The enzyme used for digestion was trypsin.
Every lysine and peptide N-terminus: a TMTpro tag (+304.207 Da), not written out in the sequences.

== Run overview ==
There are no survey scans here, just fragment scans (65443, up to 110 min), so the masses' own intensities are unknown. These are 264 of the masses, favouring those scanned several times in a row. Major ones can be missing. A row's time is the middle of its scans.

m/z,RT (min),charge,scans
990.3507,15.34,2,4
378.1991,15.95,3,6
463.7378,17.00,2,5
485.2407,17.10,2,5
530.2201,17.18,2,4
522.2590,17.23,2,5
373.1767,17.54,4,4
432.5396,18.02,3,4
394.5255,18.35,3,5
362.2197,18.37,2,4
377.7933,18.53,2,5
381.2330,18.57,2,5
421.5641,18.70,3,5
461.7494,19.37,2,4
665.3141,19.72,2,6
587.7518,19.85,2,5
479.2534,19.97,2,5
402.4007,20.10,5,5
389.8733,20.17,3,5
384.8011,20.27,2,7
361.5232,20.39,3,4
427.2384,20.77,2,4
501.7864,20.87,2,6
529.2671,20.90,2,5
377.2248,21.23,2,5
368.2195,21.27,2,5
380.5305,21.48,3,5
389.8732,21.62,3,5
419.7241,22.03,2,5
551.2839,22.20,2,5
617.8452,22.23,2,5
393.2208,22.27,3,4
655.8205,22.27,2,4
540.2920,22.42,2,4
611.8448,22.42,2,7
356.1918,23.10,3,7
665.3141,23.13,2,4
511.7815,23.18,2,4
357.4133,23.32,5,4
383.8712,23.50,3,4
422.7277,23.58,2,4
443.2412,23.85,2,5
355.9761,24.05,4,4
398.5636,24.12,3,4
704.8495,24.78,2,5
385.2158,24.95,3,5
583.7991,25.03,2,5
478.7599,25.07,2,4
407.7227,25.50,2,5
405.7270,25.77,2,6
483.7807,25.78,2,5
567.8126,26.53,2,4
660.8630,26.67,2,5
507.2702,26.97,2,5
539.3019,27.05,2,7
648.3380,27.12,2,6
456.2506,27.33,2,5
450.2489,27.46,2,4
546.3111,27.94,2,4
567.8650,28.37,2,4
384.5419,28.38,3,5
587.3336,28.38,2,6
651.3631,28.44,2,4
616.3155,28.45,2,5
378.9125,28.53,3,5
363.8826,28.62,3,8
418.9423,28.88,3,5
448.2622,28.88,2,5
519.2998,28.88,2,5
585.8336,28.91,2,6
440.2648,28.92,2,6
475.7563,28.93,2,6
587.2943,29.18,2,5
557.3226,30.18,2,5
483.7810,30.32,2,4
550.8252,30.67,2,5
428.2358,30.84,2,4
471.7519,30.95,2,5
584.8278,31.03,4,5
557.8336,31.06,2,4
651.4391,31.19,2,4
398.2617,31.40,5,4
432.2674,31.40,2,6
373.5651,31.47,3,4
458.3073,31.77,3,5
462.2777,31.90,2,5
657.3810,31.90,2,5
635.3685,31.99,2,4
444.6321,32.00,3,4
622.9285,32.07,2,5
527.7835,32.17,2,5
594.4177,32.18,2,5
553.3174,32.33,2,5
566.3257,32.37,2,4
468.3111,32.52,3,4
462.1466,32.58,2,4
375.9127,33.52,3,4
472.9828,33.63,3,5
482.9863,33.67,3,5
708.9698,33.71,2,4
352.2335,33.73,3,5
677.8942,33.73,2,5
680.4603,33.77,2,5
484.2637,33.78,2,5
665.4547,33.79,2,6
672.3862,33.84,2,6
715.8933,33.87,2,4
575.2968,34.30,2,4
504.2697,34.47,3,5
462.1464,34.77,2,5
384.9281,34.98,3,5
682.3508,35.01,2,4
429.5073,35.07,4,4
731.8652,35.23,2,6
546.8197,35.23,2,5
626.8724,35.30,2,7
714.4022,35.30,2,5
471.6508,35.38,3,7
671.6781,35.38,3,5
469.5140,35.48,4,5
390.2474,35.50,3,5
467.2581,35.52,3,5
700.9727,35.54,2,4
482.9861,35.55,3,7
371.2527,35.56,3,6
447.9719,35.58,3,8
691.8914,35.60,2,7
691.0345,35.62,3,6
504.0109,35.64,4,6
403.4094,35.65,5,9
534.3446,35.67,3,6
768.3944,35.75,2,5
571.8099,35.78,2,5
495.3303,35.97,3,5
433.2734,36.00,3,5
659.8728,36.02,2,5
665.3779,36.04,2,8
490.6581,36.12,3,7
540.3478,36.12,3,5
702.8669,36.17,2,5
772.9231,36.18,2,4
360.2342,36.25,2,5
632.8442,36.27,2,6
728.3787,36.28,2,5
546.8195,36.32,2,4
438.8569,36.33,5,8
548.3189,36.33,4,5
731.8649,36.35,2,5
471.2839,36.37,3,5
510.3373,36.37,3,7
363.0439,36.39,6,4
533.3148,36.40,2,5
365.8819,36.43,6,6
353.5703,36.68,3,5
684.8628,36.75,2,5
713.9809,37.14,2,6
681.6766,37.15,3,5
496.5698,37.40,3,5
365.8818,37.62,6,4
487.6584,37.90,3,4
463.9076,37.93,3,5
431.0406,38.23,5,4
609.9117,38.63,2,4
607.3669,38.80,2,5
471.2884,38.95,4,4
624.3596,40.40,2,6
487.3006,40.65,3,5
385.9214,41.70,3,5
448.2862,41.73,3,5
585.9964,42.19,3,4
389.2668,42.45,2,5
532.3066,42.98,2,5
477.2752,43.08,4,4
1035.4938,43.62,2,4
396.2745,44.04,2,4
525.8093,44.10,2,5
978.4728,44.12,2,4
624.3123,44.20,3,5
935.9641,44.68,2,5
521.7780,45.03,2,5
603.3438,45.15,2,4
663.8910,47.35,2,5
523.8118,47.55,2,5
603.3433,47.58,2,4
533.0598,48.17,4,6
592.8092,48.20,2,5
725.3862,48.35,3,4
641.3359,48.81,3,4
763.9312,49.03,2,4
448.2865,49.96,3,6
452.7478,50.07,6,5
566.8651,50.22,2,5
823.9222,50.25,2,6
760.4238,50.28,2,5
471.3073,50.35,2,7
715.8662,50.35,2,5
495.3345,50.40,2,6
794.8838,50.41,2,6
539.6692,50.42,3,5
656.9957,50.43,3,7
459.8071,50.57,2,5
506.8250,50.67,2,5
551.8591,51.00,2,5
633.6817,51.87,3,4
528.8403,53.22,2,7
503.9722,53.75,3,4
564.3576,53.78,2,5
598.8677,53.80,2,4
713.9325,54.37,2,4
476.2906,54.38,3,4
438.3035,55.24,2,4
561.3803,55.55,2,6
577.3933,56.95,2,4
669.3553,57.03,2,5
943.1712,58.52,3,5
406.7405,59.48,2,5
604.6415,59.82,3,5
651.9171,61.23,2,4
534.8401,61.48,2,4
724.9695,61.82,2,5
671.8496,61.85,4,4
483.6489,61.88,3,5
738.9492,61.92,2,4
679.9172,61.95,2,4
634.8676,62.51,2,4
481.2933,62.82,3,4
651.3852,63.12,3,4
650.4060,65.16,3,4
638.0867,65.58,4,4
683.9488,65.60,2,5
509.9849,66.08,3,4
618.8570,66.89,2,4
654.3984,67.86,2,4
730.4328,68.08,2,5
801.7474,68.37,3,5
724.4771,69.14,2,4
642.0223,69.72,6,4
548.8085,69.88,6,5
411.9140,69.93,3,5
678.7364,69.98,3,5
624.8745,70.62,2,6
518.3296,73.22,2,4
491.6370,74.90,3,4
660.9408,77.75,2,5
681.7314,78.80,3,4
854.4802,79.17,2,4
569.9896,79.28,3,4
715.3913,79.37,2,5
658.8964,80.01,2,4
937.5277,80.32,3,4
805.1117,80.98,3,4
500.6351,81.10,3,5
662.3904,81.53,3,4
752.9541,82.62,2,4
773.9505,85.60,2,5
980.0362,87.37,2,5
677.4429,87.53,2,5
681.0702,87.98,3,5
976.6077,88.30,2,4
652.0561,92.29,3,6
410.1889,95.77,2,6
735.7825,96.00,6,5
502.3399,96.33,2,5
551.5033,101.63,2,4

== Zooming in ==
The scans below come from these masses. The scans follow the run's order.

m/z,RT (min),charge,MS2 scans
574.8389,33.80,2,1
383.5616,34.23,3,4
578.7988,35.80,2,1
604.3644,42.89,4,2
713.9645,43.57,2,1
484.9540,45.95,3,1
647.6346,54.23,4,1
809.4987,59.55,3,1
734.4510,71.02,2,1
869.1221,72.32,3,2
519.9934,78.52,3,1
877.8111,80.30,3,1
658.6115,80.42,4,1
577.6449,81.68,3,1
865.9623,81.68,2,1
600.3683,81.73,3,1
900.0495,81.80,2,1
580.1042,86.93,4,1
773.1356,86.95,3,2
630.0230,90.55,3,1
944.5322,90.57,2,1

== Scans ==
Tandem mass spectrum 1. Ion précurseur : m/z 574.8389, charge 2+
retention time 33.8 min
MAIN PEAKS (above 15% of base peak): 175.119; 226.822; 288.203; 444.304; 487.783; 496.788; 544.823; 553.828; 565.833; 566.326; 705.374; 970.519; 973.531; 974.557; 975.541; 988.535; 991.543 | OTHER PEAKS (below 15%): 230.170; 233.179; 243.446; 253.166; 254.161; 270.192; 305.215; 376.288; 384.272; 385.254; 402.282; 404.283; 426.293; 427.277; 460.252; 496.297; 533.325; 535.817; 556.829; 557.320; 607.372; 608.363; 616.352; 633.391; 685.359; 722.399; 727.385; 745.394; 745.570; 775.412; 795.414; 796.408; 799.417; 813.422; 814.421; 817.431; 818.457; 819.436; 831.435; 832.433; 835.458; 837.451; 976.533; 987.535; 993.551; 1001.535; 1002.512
Identified fragments: y1 +R at 175.119, y3 +LR at 444.304, y5 +GD at 616.352, y6 +E at 745.394, b1 +V at 404.283, b2 +E at 533.325, b4 +GD at 705.374, b5 +L at 818.457, b6 +R at 974.557, b6++ at 487.783, y3-H2O at 426.293, y3-NH3 at 427.277, y6-H2O at 727.385, a1 at 376.288, precursor-H2O++ at 565.833, precursor-NH3++ at 566.326, internal LR at 270.192, whole tag at 305.215
Match: VEGDLRR
Match confidence: likely, 80%

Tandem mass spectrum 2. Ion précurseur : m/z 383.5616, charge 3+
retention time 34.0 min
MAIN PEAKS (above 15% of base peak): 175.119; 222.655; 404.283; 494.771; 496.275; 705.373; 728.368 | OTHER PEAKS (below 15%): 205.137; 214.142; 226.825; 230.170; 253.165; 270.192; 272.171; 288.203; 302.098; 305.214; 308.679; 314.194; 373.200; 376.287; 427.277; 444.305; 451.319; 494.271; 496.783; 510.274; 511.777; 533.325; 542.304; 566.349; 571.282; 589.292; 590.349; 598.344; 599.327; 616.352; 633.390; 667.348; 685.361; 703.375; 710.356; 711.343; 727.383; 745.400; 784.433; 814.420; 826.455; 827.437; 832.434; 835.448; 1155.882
Identified fragments: y1 +R at 175.119, y3 +LR at 444.305, y3++ at 222.655, y5 +GD at 616.352, y5++ at 308.679, y6 +E at 745.400, y6++ at 373.200, b1 +V at 404.283, b2 +E at 533.325, b3 +G at 590.349, b4 +D at 705.373, y2-NH3 at 314.194, y3-NH3 at 427.277, y3-NH3++ at 214.142, y4-NH3 at 542.304, y5-H2O at 598.344, y5-NH3 at 599.327, y6-H2O at 727.383, y6-NH3 at 728.368, a1 at 376.287, internal LR at 270.192, internal EGD at 302.098, whole tag at 305.214
Match: VEGDLRR
Match confidence: near certain, 99%

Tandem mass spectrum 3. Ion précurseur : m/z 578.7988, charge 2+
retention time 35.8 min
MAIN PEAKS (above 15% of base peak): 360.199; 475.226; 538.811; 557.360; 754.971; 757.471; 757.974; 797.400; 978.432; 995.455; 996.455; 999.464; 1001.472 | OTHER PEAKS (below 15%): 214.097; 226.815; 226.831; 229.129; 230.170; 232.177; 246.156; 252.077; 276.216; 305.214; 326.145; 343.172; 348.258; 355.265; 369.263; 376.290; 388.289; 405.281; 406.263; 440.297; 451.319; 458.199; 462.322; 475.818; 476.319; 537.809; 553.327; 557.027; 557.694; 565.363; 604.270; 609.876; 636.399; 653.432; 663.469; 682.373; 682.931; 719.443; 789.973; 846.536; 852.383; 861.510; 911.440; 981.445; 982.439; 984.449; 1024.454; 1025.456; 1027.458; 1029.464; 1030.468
Identified fragments: y2 +AR at 246.156, y3 +N at 360.199, y4 +D at 475.226, y5 +E at 604.270, b1 +T at 406.263, b2 +F at 553.327, b3 +E at 682.373, b4 +D at 797.400, b5 +N at 911.440, y2-NH3 at 229.129, y3-NH3 at 343.172, y4-NH3 at 458.199, whole tag at 305.214
Match: TFEDNAR
Match confidence: near certain, 98%

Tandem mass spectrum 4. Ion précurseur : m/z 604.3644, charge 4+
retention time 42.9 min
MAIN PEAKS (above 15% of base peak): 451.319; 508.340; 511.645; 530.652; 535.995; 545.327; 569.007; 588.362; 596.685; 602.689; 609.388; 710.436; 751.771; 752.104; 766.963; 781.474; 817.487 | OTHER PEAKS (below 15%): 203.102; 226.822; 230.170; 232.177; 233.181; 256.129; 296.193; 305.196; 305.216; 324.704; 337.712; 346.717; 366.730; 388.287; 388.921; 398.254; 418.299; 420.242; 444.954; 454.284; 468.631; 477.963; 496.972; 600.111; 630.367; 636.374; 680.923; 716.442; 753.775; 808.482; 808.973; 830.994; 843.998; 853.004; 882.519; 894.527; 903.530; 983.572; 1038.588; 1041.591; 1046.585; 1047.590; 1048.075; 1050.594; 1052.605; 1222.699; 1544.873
Identified fragments: y1 +K at 451.319, y2 +G at 508.340, y3 +T at 609.388, y3++ at 305.196, y4 +T at 710.436, y5 +A at 781.474, y6 +T at 882.519, y7 +T at 983.572, y10 +PAA at 1222.699, b5+++ at 398.254, b7++ +PA at 680.923, b7+++ at 454.284, b8++ +A at 716.442, b8+++ at 477.963, b9++ +T at 766.963, b9+++ at 511.645, b10++ +T at 817.487, b10+++ at 545.327, b11++ +A at 853.004, b11+++ at 569.007, b12++ +T at 903.530, b12+++ at 602.689, b13+++ +T at 636.374, y3-H2O++ at 296.193, y4-H2O++ at 346.717, b5-NH3++ at 588.362, b10-H2O++ at 808.482, b10-NH3++ at 808.973, b11-H2O++ at 843.998, b12-H2O++ at 894.527, precursor-NH3++++ at 600.111, internal TT at 203.102, whole tag at 305.216
Match: RAPMKPAATTATTGK
Match confidence: near certain, 99%

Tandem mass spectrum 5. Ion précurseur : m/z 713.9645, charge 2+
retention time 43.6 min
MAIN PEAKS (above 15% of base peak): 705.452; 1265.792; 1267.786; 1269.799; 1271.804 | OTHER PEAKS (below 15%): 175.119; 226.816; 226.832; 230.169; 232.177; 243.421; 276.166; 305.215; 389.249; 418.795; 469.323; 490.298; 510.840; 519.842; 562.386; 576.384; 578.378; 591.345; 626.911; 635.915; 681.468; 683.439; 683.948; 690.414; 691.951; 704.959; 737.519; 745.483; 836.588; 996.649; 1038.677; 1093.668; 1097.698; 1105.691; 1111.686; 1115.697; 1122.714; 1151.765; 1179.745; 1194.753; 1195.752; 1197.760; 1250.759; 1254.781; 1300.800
Identified fragments: y1 +R at 175.119, y2 +T at 276.166, y3 +L at 389.249, y4 +T at 490.298, y5 +T at 591.345, y6 +V at 690.414, b1 +K at 737.519, b2 +V at 836.588, b4 +TT at 1038.677, b4++ at 519.842, b5 +L at 1151.765, b5++ at 576.384, b6++ +T at 626.911, b4-H2O++ at 510.840, precursor-H2O++ at 704.959, precursor-NH3++ at 705.452, whole tag at 305.215
Match: KVTTLTR
Match confidence: near certain, 99%

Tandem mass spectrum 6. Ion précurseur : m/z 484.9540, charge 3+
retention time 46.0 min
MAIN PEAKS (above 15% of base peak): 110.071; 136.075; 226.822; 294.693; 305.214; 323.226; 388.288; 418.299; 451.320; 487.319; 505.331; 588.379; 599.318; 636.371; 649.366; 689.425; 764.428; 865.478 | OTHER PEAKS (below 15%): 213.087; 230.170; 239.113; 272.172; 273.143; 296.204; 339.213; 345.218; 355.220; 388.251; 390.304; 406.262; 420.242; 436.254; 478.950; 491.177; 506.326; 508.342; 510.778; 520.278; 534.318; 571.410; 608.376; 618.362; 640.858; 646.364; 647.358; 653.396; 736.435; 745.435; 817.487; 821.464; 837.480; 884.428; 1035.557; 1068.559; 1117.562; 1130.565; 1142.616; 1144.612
Identified fragments: y1 +K at 451.320, y2 +H at 588.379, y2++ at 294.693, y3 +T at 689.425, y3++ at 345.218, y4 +Q at 817.487, y6 +SM at 1035.557, b1 +L at 418.299, b2 +S at 505.331, b3 +M at 636.371, b4 +Q at 764.428, b5 +T at 865.478, b2-H2O at 487.319, b3-H2O at 618.362, a1 at 390.304, a3 at 608.376, a4 at 736.435, a5 at 837.480, precursor-H2O+++ at 478.950, internal TH at 239.113, immonium H at 110.071, whole tag at 305.214
Match: LSMQTHK
Match confidence: near certain, 99%

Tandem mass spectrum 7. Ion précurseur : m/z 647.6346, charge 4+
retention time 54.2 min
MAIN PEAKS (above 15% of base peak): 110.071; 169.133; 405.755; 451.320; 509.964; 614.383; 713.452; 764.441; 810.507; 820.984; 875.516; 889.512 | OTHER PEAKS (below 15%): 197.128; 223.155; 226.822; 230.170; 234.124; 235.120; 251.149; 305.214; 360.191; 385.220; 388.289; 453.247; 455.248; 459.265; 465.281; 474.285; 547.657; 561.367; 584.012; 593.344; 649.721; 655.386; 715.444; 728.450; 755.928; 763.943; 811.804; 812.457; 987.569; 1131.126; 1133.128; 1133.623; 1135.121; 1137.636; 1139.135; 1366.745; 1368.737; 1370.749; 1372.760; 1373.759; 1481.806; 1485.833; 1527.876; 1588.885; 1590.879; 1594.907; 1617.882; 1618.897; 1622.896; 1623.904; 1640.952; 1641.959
Identified fragments: y1 +K at 451.320, y2 +Y at 614.383, y3 +V at 713.452, y4 +P at 810.507, y4++ at 405.755, y5++ +H at 474.285, b4++ at 561.367, b7 +QYD at 1527.876, b7++ at 764.441, b7+++ at 509.964, b8 +L at 1640.952, b8++ at 820.984, b8+++ at 547.657, b9++ +H at 889.512, b9+++ at 593.344, b11++ +PV at 987.569, b7-NH3++ at 755.928, internal PV-CO at 169.133, internal PV at 197.128, internal LH-CO at 223.155, internal HP at 235.120, internal LH at 251.149, internal PVY at 360.191, internal LRD at 385.220, immonium H at 110.071, whole tag at 305.214, b8 13C at 1641.959
Match: KLRDQYDLHPVYK
Match confidence: near certain, 99%

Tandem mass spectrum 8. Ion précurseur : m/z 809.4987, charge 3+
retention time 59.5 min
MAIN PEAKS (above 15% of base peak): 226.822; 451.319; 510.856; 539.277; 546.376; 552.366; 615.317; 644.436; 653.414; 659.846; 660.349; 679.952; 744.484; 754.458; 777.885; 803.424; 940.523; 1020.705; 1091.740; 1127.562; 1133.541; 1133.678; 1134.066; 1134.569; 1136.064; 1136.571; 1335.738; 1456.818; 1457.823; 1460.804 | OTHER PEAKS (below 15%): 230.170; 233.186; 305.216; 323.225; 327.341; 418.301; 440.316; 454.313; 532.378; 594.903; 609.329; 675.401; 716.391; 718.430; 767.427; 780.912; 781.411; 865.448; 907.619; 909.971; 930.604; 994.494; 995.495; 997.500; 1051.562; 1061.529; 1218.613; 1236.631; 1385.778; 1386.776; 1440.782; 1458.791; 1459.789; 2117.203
Identified fragments: y1 +K at 451.319, y2 +T at 552.366, y3 +T at 653.414, y4 +T at 754.458, y6 +GE at 940.523, y10 at 1335.738, b3 +GKI at 907.619, b3++ at 454.313, b4 +L at 1020.705, b4++ at 510.856, b5 +A at 1091.740, b5++ at 546.376, b6++ +P at 594.903, b7++ +V at 644.436, b8++ +A at 679.952, y7-NH3 at 1051.562, whole tag at 305.216
Match: GKILAPVAQGETTTK
Match confidence: near certain, 99%

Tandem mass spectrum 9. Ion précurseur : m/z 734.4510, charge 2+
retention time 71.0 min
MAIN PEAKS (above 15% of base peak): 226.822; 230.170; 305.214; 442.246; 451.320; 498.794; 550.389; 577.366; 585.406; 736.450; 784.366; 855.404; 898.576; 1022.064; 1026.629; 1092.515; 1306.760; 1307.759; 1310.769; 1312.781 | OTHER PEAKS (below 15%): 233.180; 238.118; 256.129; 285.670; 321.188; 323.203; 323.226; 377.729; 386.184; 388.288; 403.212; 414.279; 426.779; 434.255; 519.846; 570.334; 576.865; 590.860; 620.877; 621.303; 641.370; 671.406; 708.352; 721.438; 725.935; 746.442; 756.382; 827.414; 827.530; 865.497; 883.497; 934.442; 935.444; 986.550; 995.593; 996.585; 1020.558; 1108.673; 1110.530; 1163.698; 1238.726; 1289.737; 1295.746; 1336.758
Identified fragments: y5 at 585.406, y7 +LE at 827.530, y7++ at 414.279, y8 +A at 898.576, y9 +Q at 1026.629, b2 +HQ at 570.334, b3 +A at 641.370, b5 +LE at 883.497, b5++ at 442.246, b6 +L at 996.585, b6++ at 498.794, b8++ +LA at 590.860, b4-H2O at 736.450, b5-H2O at 865.497, precursor-NH3++ at 725.935, whole tag at 305.214
Match: HQALELLALR
Match confidence: near certain, 99%

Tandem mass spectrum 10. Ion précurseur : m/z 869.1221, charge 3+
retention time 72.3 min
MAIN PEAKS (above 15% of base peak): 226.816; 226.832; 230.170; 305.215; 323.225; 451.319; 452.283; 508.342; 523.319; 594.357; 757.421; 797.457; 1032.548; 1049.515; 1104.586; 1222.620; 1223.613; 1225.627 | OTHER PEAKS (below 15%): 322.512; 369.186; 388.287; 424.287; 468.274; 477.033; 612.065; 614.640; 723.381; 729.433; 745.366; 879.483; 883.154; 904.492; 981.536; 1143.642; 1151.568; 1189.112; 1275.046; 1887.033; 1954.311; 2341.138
Identified fragments: no ion series assigned
Match: unassigned

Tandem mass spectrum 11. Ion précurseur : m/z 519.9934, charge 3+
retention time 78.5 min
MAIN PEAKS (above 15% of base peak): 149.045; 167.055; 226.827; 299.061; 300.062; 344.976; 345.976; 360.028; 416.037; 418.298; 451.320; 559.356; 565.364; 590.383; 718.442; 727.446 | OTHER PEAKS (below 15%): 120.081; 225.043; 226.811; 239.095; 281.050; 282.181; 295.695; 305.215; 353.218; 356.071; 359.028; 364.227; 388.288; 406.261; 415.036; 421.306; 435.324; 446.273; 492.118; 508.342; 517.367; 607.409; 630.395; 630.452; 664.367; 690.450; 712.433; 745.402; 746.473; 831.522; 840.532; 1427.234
Identified fragments: y4 at 446.273, y5 +L at 559.356, y6 +A at 630.395, y7 +P at 727.446, y7++ at 364.227, y8 +L at 840.532, b1 +T at 406.261, b3 +LA at 590.383, b4 +Q at 718.442, b5 +L at 831.522, a4 at 690.450, internal LPA at 282.181, internal PALA at 353.218, whole tag at 305.215
Match: TLAQLPALAVTR
Match confidence: near certain, 99%

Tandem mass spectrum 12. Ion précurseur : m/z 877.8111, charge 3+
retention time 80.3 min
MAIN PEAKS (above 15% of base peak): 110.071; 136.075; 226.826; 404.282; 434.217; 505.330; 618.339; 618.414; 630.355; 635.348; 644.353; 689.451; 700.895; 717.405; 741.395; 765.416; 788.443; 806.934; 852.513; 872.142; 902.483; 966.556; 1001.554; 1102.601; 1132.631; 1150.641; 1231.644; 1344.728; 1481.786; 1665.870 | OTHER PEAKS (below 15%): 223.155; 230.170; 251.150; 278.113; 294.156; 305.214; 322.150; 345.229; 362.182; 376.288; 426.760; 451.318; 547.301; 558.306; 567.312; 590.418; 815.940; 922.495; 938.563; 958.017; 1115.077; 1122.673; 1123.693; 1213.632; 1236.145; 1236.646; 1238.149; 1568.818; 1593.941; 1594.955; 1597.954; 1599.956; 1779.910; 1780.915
Identified fragments: y4 at 434.217, y5 +L at 547.301, y6 +A at 618.339, y7 +V at 717.405, y8 +A at 788.443, y9 +N at 902.483, y10 +V at 1001.554, y11 +T at 1102.601, y12 +E at 1231.644, y13 +L at 1344.728, y14 +H at 1481.786, y14++ at 741.395, y15 +S at 1568.818, y16 +P at 1665.870, y17 +N at 1779.910, b1 +V at 404.282, b2 +T at 505.330, b3 +L at 618.414, b4 +A at 689.451, b5 +Y at 852.513, b6 +N at 966.556, b8 +PS at 1150.641, b9++ +H at 644.353, b10++ +L at 700.895, b11++ +E at 765.416, b12++ +T at 815.940, b14++ +VN at 922.495, b15++ +A at 958.017, y12-H2O at 1213.632, b8-H2O at 1132.631, b9-H2O++ at 635.348, b12-H2O++ at 806.934, a1 at 376.288, a3 at 590.418, a6 at 938.563, precursor-NH3+++ at 872.142, internal HL-CO at 223.155, internal HL at 251.150, internal YN at 278.113, internal PSH at 322.150, immonium H at 110.071, immonium Y at 136.075, whole tag at 305.214, y17 13C at 1780.915
Match: VTLAYNPSHLETVNAVALGMAR
Match confidence: near certain, 99%

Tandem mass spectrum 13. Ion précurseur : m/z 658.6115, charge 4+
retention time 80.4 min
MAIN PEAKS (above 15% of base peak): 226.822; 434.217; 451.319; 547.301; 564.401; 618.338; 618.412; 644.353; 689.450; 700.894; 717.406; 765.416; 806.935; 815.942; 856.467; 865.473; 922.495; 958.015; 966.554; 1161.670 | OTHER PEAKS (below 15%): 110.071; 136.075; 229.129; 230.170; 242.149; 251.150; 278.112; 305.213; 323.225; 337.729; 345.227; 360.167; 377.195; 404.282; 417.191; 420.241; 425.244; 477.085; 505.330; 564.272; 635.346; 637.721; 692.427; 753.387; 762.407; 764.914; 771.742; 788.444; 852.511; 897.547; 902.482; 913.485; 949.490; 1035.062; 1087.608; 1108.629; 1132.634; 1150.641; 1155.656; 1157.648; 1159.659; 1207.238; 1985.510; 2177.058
The same neutral mass as scan 12, in a different charge state and at about the same time. Shared peaks include that scan's b14++, b15++, y4, y5, y6, y7, y8 and y9.
Identified fragments: y3 +MAR at 377.195, y4 +G at 434.217, y5 +L at 547.301, y6 +A at 618.338, y7 +V at 717.406, y8 +A at 788.444, y9 +N at 902.482, b1 +V at 404.282, b2 +T at 505.330, b3 +L at 618.412, b4 +A at 689.450, b5 +Y at 852.511, b6 +N at 966.554, b8 +PS at 1150.641, b9++ +H at 644.353, b10++ +L at 700.894, b11++ +E at 765.416, b12++ +T at 815.942, b13++ +V at 865.473, b14++ +N at 922.495, b15++ +A at 958.015, y2-NH3 at 229.129, y3-NH3 at 360.167, y4-NH3 at 417.191, b8-H2O at 1132.634, b9-H2O++ at 635.346, b12-H2O++ at 806.935, b13-H2O++ at 856.467, b14-H2O++ at 913.485, internal AVA at 242.149, internal HL at 251.150, internal YN at 278.112, internal PSHLE at 564.272, immonium H at 110.071, immonium Y at 136.075, whole tag at 305.213
Match: VTLAYNPSHLETVNAVALGMAR
Match confidence: near certain, 99%

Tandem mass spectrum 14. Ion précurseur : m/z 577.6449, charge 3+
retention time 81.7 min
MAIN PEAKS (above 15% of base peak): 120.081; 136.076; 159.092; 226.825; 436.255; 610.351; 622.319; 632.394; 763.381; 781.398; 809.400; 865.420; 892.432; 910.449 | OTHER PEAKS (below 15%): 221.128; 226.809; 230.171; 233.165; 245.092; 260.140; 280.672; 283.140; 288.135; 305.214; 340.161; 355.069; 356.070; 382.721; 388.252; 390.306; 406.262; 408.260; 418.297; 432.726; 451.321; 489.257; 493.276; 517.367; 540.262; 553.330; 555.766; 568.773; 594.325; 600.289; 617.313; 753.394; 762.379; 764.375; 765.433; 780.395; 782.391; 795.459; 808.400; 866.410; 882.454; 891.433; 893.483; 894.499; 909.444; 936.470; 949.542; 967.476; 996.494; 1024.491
Identified fragments: y3 +WQR at 489.257, y4 +Q at 617.313, y5 +F at 764.375, y6 +T at 865.420, y7 +A at 936.470, b1 +L at 418.297, b2 +V at 517.367, b3 +D at 632.394, b4 +Y at 795.459, y4-NH3 at 600.289, b6-H2O at 949.542, a1 at 390.306, immonium F at 120.081, immonium Y at 136.076, immonium W at 159.092, whole tag at 305.214
Match: LVDYATFQWQR
Match confidence: near certain, 99%

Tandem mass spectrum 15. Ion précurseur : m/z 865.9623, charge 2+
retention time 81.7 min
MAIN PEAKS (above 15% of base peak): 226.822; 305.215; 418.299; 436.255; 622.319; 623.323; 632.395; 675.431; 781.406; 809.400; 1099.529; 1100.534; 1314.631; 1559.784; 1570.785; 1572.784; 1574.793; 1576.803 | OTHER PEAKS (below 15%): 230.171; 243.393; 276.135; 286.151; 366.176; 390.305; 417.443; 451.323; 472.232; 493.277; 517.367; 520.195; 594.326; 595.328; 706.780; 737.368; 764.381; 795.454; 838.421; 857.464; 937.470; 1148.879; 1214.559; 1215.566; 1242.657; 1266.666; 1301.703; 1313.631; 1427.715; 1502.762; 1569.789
The same neutral mass as scan 14, in a different charge state and at about the same time. Shared peaks include scan 14's b1, b2, b3, b4 and y5.
Identified fragments: y5 at 764.381, y8 +YAT at 1099.529, y9 +D at 1214.559, y10 +V at 1313.631, b1 +L at 418.299, b2 +V at 517.367, b3 +D at 632.395, b4 +Y at 795.454, b8 at 1242.657, y2-NH3 at 286.151, y3-NH3 at 472.232, a1 at 390.305, precursor-NH3++ at 857.464, whole tag at 305.215
Match: LVDYATFQWQR
Match confidence: near certain, 99%

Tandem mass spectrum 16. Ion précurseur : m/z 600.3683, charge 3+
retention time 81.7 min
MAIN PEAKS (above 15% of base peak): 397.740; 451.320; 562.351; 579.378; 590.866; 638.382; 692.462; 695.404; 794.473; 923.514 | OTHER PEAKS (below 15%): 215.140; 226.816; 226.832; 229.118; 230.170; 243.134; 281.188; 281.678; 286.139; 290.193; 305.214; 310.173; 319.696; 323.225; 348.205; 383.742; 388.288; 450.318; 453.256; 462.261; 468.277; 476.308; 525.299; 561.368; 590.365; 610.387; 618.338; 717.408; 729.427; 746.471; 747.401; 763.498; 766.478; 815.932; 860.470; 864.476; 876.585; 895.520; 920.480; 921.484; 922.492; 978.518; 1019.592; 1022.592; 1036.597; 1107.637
Identified fragments: y1 +K at 451.320, y2 +Q at 579.378, y2++ at 290.193, y3 +L at 692.462, y4 +A at 763.498, y5 +L at 876.585, b1 +Y at 468.277, b2 +G at 525.299, b3 +L at 638.382, b4 +G at 695.404, b5 +V at 794.473, b6 +E at 923.514, b7 +L at 1036.597, b8 +A at 1107.637, y2-H2O at 561.368, y2-NH3 at 562.351, y2-NH3++ at 281.678, y4-NH3 at 746.471, a3 at 610.387, a5 at 766.478, a6 at 895.520, internal EL-CO at 215.140, internal VE at 229.118, internal EL at 243.134, internal GVE at 286.139, whole tag at 305.214
Match: YGLGVELALQK
Match confidence: near certain, 99%
Further peaks fit a co-eluting peptide: SPEVFNLIM[Oxidation]K, 3+, precursor 601.35. Ions: b3 at 618.338, b4 at 717.408, b5 at 864.476, b6 at 978.518

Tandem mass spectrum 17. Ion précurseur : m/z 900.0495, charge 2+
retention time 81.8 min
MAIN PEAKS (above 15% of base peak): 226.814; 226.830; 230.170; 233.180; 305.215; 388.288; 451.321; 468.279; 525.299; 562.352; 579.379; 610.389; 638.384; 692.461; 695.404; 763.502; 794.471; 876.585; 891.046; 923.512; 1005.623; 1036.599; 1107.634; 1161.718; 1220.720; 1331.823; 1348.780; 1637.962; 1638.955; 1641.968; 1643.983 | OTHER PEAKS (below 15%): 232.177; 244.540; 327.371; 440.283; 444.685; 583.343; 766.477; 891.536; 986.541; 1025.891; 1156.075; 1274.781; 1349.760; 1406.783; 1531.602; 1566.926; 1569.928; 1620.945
The same neutral mass as scan 16, at another charge and at about the same time. Shared peaks include that scan's b6, b7, b8, y1, y2, y3, y4 and y5.
Identified fragments: y1 +K at 451.321, y2 +Q at 579.379, y3 +L at 692.461, y4 +A at 763.502, y5 +L at 876.585, y6 +E at 1005.623, y8 +GV at 1161.718, y10 +GL at 1331.823, b1 +Y at 468.279, b2 +G at 525.299, b3 +L at 638.384, b4 +G at 695.404, b5 +V at 794.471, b6 +E at 923.512, b7 +L at 1036.599, b8 +A at 1107.634, b9 +L at 1220.720, b10 +Q at 1348.780, y2-NH3 at 562.352, a1 at 440.283, a3 at 610.389, a5 at 766.477, precursor-H2O++ at 891.046, precursor-NH3++ at 891.536, whole tag at 305.215
Match: YGLGVELALQK
Match confidence: near certain, 99%

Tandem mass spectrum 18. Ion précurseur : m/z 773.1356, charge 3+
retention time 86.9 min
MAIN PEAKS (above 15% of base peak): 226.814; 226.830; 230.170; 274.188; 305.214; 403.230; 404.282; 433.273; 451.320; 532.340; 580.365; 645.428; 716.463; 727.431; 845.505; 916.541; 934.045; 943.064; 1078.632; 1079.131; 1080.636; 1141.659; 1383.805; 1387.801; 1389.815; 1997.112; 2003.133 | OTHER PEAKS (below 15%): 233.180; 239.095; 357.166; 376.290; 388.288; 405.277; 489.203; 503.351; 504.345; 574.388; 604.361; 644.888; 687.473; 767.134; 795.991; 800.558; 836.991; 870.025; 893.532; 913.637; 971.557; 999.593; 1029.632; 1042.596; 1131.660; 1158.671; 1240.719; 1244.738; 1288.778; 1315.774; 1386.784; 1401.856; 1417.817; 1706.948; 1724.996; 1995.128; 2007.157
Identified fragments: y1 +K at 451.320, y2 +E at 580.365, y3 +F at 727.431, y5 +EK at 1288.778, y5++ at 644.888, y6 +L at 1401.856, y9++ +AEA at 836.991, y10++ +L at 893.532, y11++ +V at 943.064, b1 +Q at 433.273, b2 +V at 532.340, b3 +L at 645.428, b4 +A at 716.463, b5 +E at 845.505, b6 +A at 916.541, b7 +L at 1029.632, b8 +E at 1158.671, b9++ +K at 795.991, b11++ +FE at 934.045, a1 at 405.277, a2 at 504.345, precursor-H2O+++ at 767.134, whole tag at 305.214
Match: QVLAEALEKFEK
Match confidence: near certain, 99%

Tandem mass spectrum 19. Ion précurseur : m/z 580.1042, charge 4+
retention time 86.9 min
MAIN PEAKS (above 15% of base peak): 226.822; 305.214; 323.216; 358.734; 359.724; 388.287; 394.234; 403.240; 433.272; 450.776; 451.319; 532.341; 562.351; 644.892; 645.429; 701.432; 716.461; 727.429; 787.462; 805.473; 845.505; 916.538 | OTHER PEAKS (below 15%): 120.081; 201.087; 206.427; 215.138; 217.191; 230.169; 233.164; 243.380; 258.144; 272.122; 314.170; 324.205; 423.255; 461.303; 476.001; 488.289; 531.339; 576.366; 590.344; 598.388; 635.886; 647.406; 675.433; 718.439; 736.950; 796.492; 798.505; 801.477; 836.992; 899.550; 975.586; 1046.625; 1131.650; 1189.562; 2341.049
Same neutral mass as scan 18, at another charge and at about the same time. Shared peaks include that scan's b3, b4, b5, b6, y1, y3, y5++ and y9++.
Identified fragments: y1 +K at 451.319, y3 +FE at 727.429, y5++ +EK at 644.892, y6++ +L at 701.432, y7++ +A at 736.950, y8++ +E at 801.477, y9++ +A at 836.992, b1 +Q at 433.272, b2 +V at 532.341, b3 +L at 645.429, b4 +A at 716.461, b5 +E at 845.505, b6 +A at 916.538, y2-H2O at 562.351, y5-H2O++ at 635.886, internal AE at 201.087, internal AEA at 272.122, internal LAE at 314.170, internal LEK at 675.433, immonium F at 120.081, whole tag at 305.214
Match: QVLAEALEKFEK
Match confidence: near certain, 99%

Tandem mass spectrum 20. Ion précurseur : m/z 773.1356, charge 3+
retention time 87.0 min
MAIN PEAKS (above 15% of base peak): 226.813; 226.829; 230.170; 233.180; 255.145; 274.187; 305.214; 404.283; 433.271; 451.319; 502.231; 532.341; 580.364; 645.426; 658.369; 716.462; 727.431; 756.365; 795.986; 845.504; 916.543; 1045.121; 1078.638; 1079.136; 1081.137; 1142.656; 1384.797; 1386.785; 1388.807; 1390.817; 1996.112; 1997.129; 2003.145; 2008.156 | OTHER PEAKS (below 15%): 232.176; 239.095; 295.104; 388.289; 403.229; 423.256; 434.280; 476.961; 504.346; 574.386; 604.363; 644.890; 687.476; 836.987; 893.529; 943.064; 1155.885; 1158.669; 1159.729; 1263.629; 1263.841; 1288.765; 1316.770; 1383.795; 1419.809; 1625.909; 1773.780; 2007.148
Same precursor as scan 18 and at about the same time. The peaks in common include scan 18's y1, y2, y3, y5, y5++, y9++, y10++ and y11++.
Identified fragments: y1 +K at 451.319, y2 +E at 580.364, y3 +F at 727.431, y4 +K at 1159.729, y5 +E at 1288.765, y5++ at 644.890, y9++ at 836.987, y10++ +L at 893.529, y11++ +V at 943.064, b1 +Q at 433.271, b2 +V at 532.341, b3 +L at 645.426, b4 +A at 716.462, b5 +E at 845.504, b6 +A at 916.543, b8 +LE at 1158.669, b9++ +K at 795.986, a2 at 504.346, whole tag at 305.214
Match: QVLAEALEKFEK
Match confidence: near certain, 99%

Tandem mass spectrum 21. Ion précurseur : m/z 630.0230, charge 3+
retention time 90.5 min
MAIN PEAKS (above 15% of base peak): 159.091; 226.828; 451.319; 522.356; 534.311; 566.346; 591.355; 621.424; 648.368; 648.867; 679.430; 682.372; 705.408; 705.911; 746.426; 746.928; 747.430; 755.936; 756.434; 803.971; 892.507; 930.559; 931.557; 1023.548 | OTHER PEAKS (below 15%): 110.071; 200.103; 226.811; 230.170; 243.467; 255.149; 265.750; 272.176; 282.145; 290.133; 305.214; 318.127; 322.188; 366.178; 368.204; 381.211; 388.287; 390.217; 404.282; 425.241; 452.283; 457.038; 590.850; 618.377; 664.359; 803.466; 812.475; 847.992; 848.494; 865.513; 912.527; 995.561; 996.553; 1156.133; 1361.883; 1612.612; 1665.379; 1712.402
Identified fragments: y1 +K at 451.319, y2 +D at 566.346, y3 +I at 679.430, y4 +W at 865.513, y5 +M at 996.553, b1 +F at 452.283, b3 +ET at 682.372, b5 +PL at 892.507, b6 +M at 1023.548, b3-H2O at 664.359, a6 at 995.561, immonium W at 159.091, whole tag at 305.214
Match: FETPLMWIDK
Match confidence: near certain, 99%

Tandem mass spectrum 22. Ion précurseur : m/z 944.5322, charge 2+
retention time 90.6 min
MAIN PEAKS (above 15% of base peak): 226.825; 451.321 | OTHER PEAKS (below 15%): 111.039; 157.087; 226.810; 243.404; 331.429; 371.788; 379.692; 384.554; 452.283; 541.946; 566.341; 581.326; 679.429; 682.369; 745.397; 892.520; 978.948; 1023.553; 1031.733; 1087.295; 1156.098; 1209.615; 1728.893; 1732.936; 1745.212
Same neutral mass as scan 21, in a different charge state and at about the same time. The peaks in common include scan 21's b1, b3, b5, b6, y1, y2 and y3.
Identified fragments: y1 +K at 451.321, y2 +D at 566.341, y3 +I at 679.429, b1 +F at 452.283, b2 +E at 581.326, b3 +T at 682.369, b5 +PL at 892.520, b6 +M at 1023.553, b7 +W at 1209.615
Match: FETPLMWIDK
Match confidence: near certain, 99%

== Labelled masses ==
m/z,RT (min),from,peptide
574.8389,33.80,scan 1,VEGDLRR (uncertain)
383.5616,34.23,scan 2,VEGDLRR
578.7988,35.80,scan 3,TFEDNAR
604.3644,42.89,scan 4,RAPMKPAATTATTGK
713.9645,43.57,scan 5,KVTTLTR
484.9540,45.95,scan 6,LSMQTHK
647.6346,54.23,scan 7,KLRDQYDLHPVYK
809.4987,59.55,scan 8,GKILAPVAQGETTTK
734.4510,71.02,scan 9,HQALELLALR
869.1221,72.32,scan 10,unlabelled
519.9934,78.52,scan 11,TLAQLPALAVTR
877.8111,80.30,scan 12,VTLAYNPSHLETVNAVALGMAR
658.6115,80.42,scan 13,VTLAYNPSHLETVNAVALGMAR
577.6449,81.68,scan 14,LVDYATFQWQR
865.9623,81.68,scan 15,LVDYATFQWQR
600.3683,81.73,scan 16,YGLGVELALQK
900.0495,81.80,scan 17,YGLGVELALQK
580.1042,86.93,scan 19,QVLAEALEKFEK
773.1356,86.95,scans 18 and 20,QVLAEALEKFEK
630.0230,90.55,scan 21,FETPLMWIDK
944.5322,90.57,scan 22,FETPLMWIDK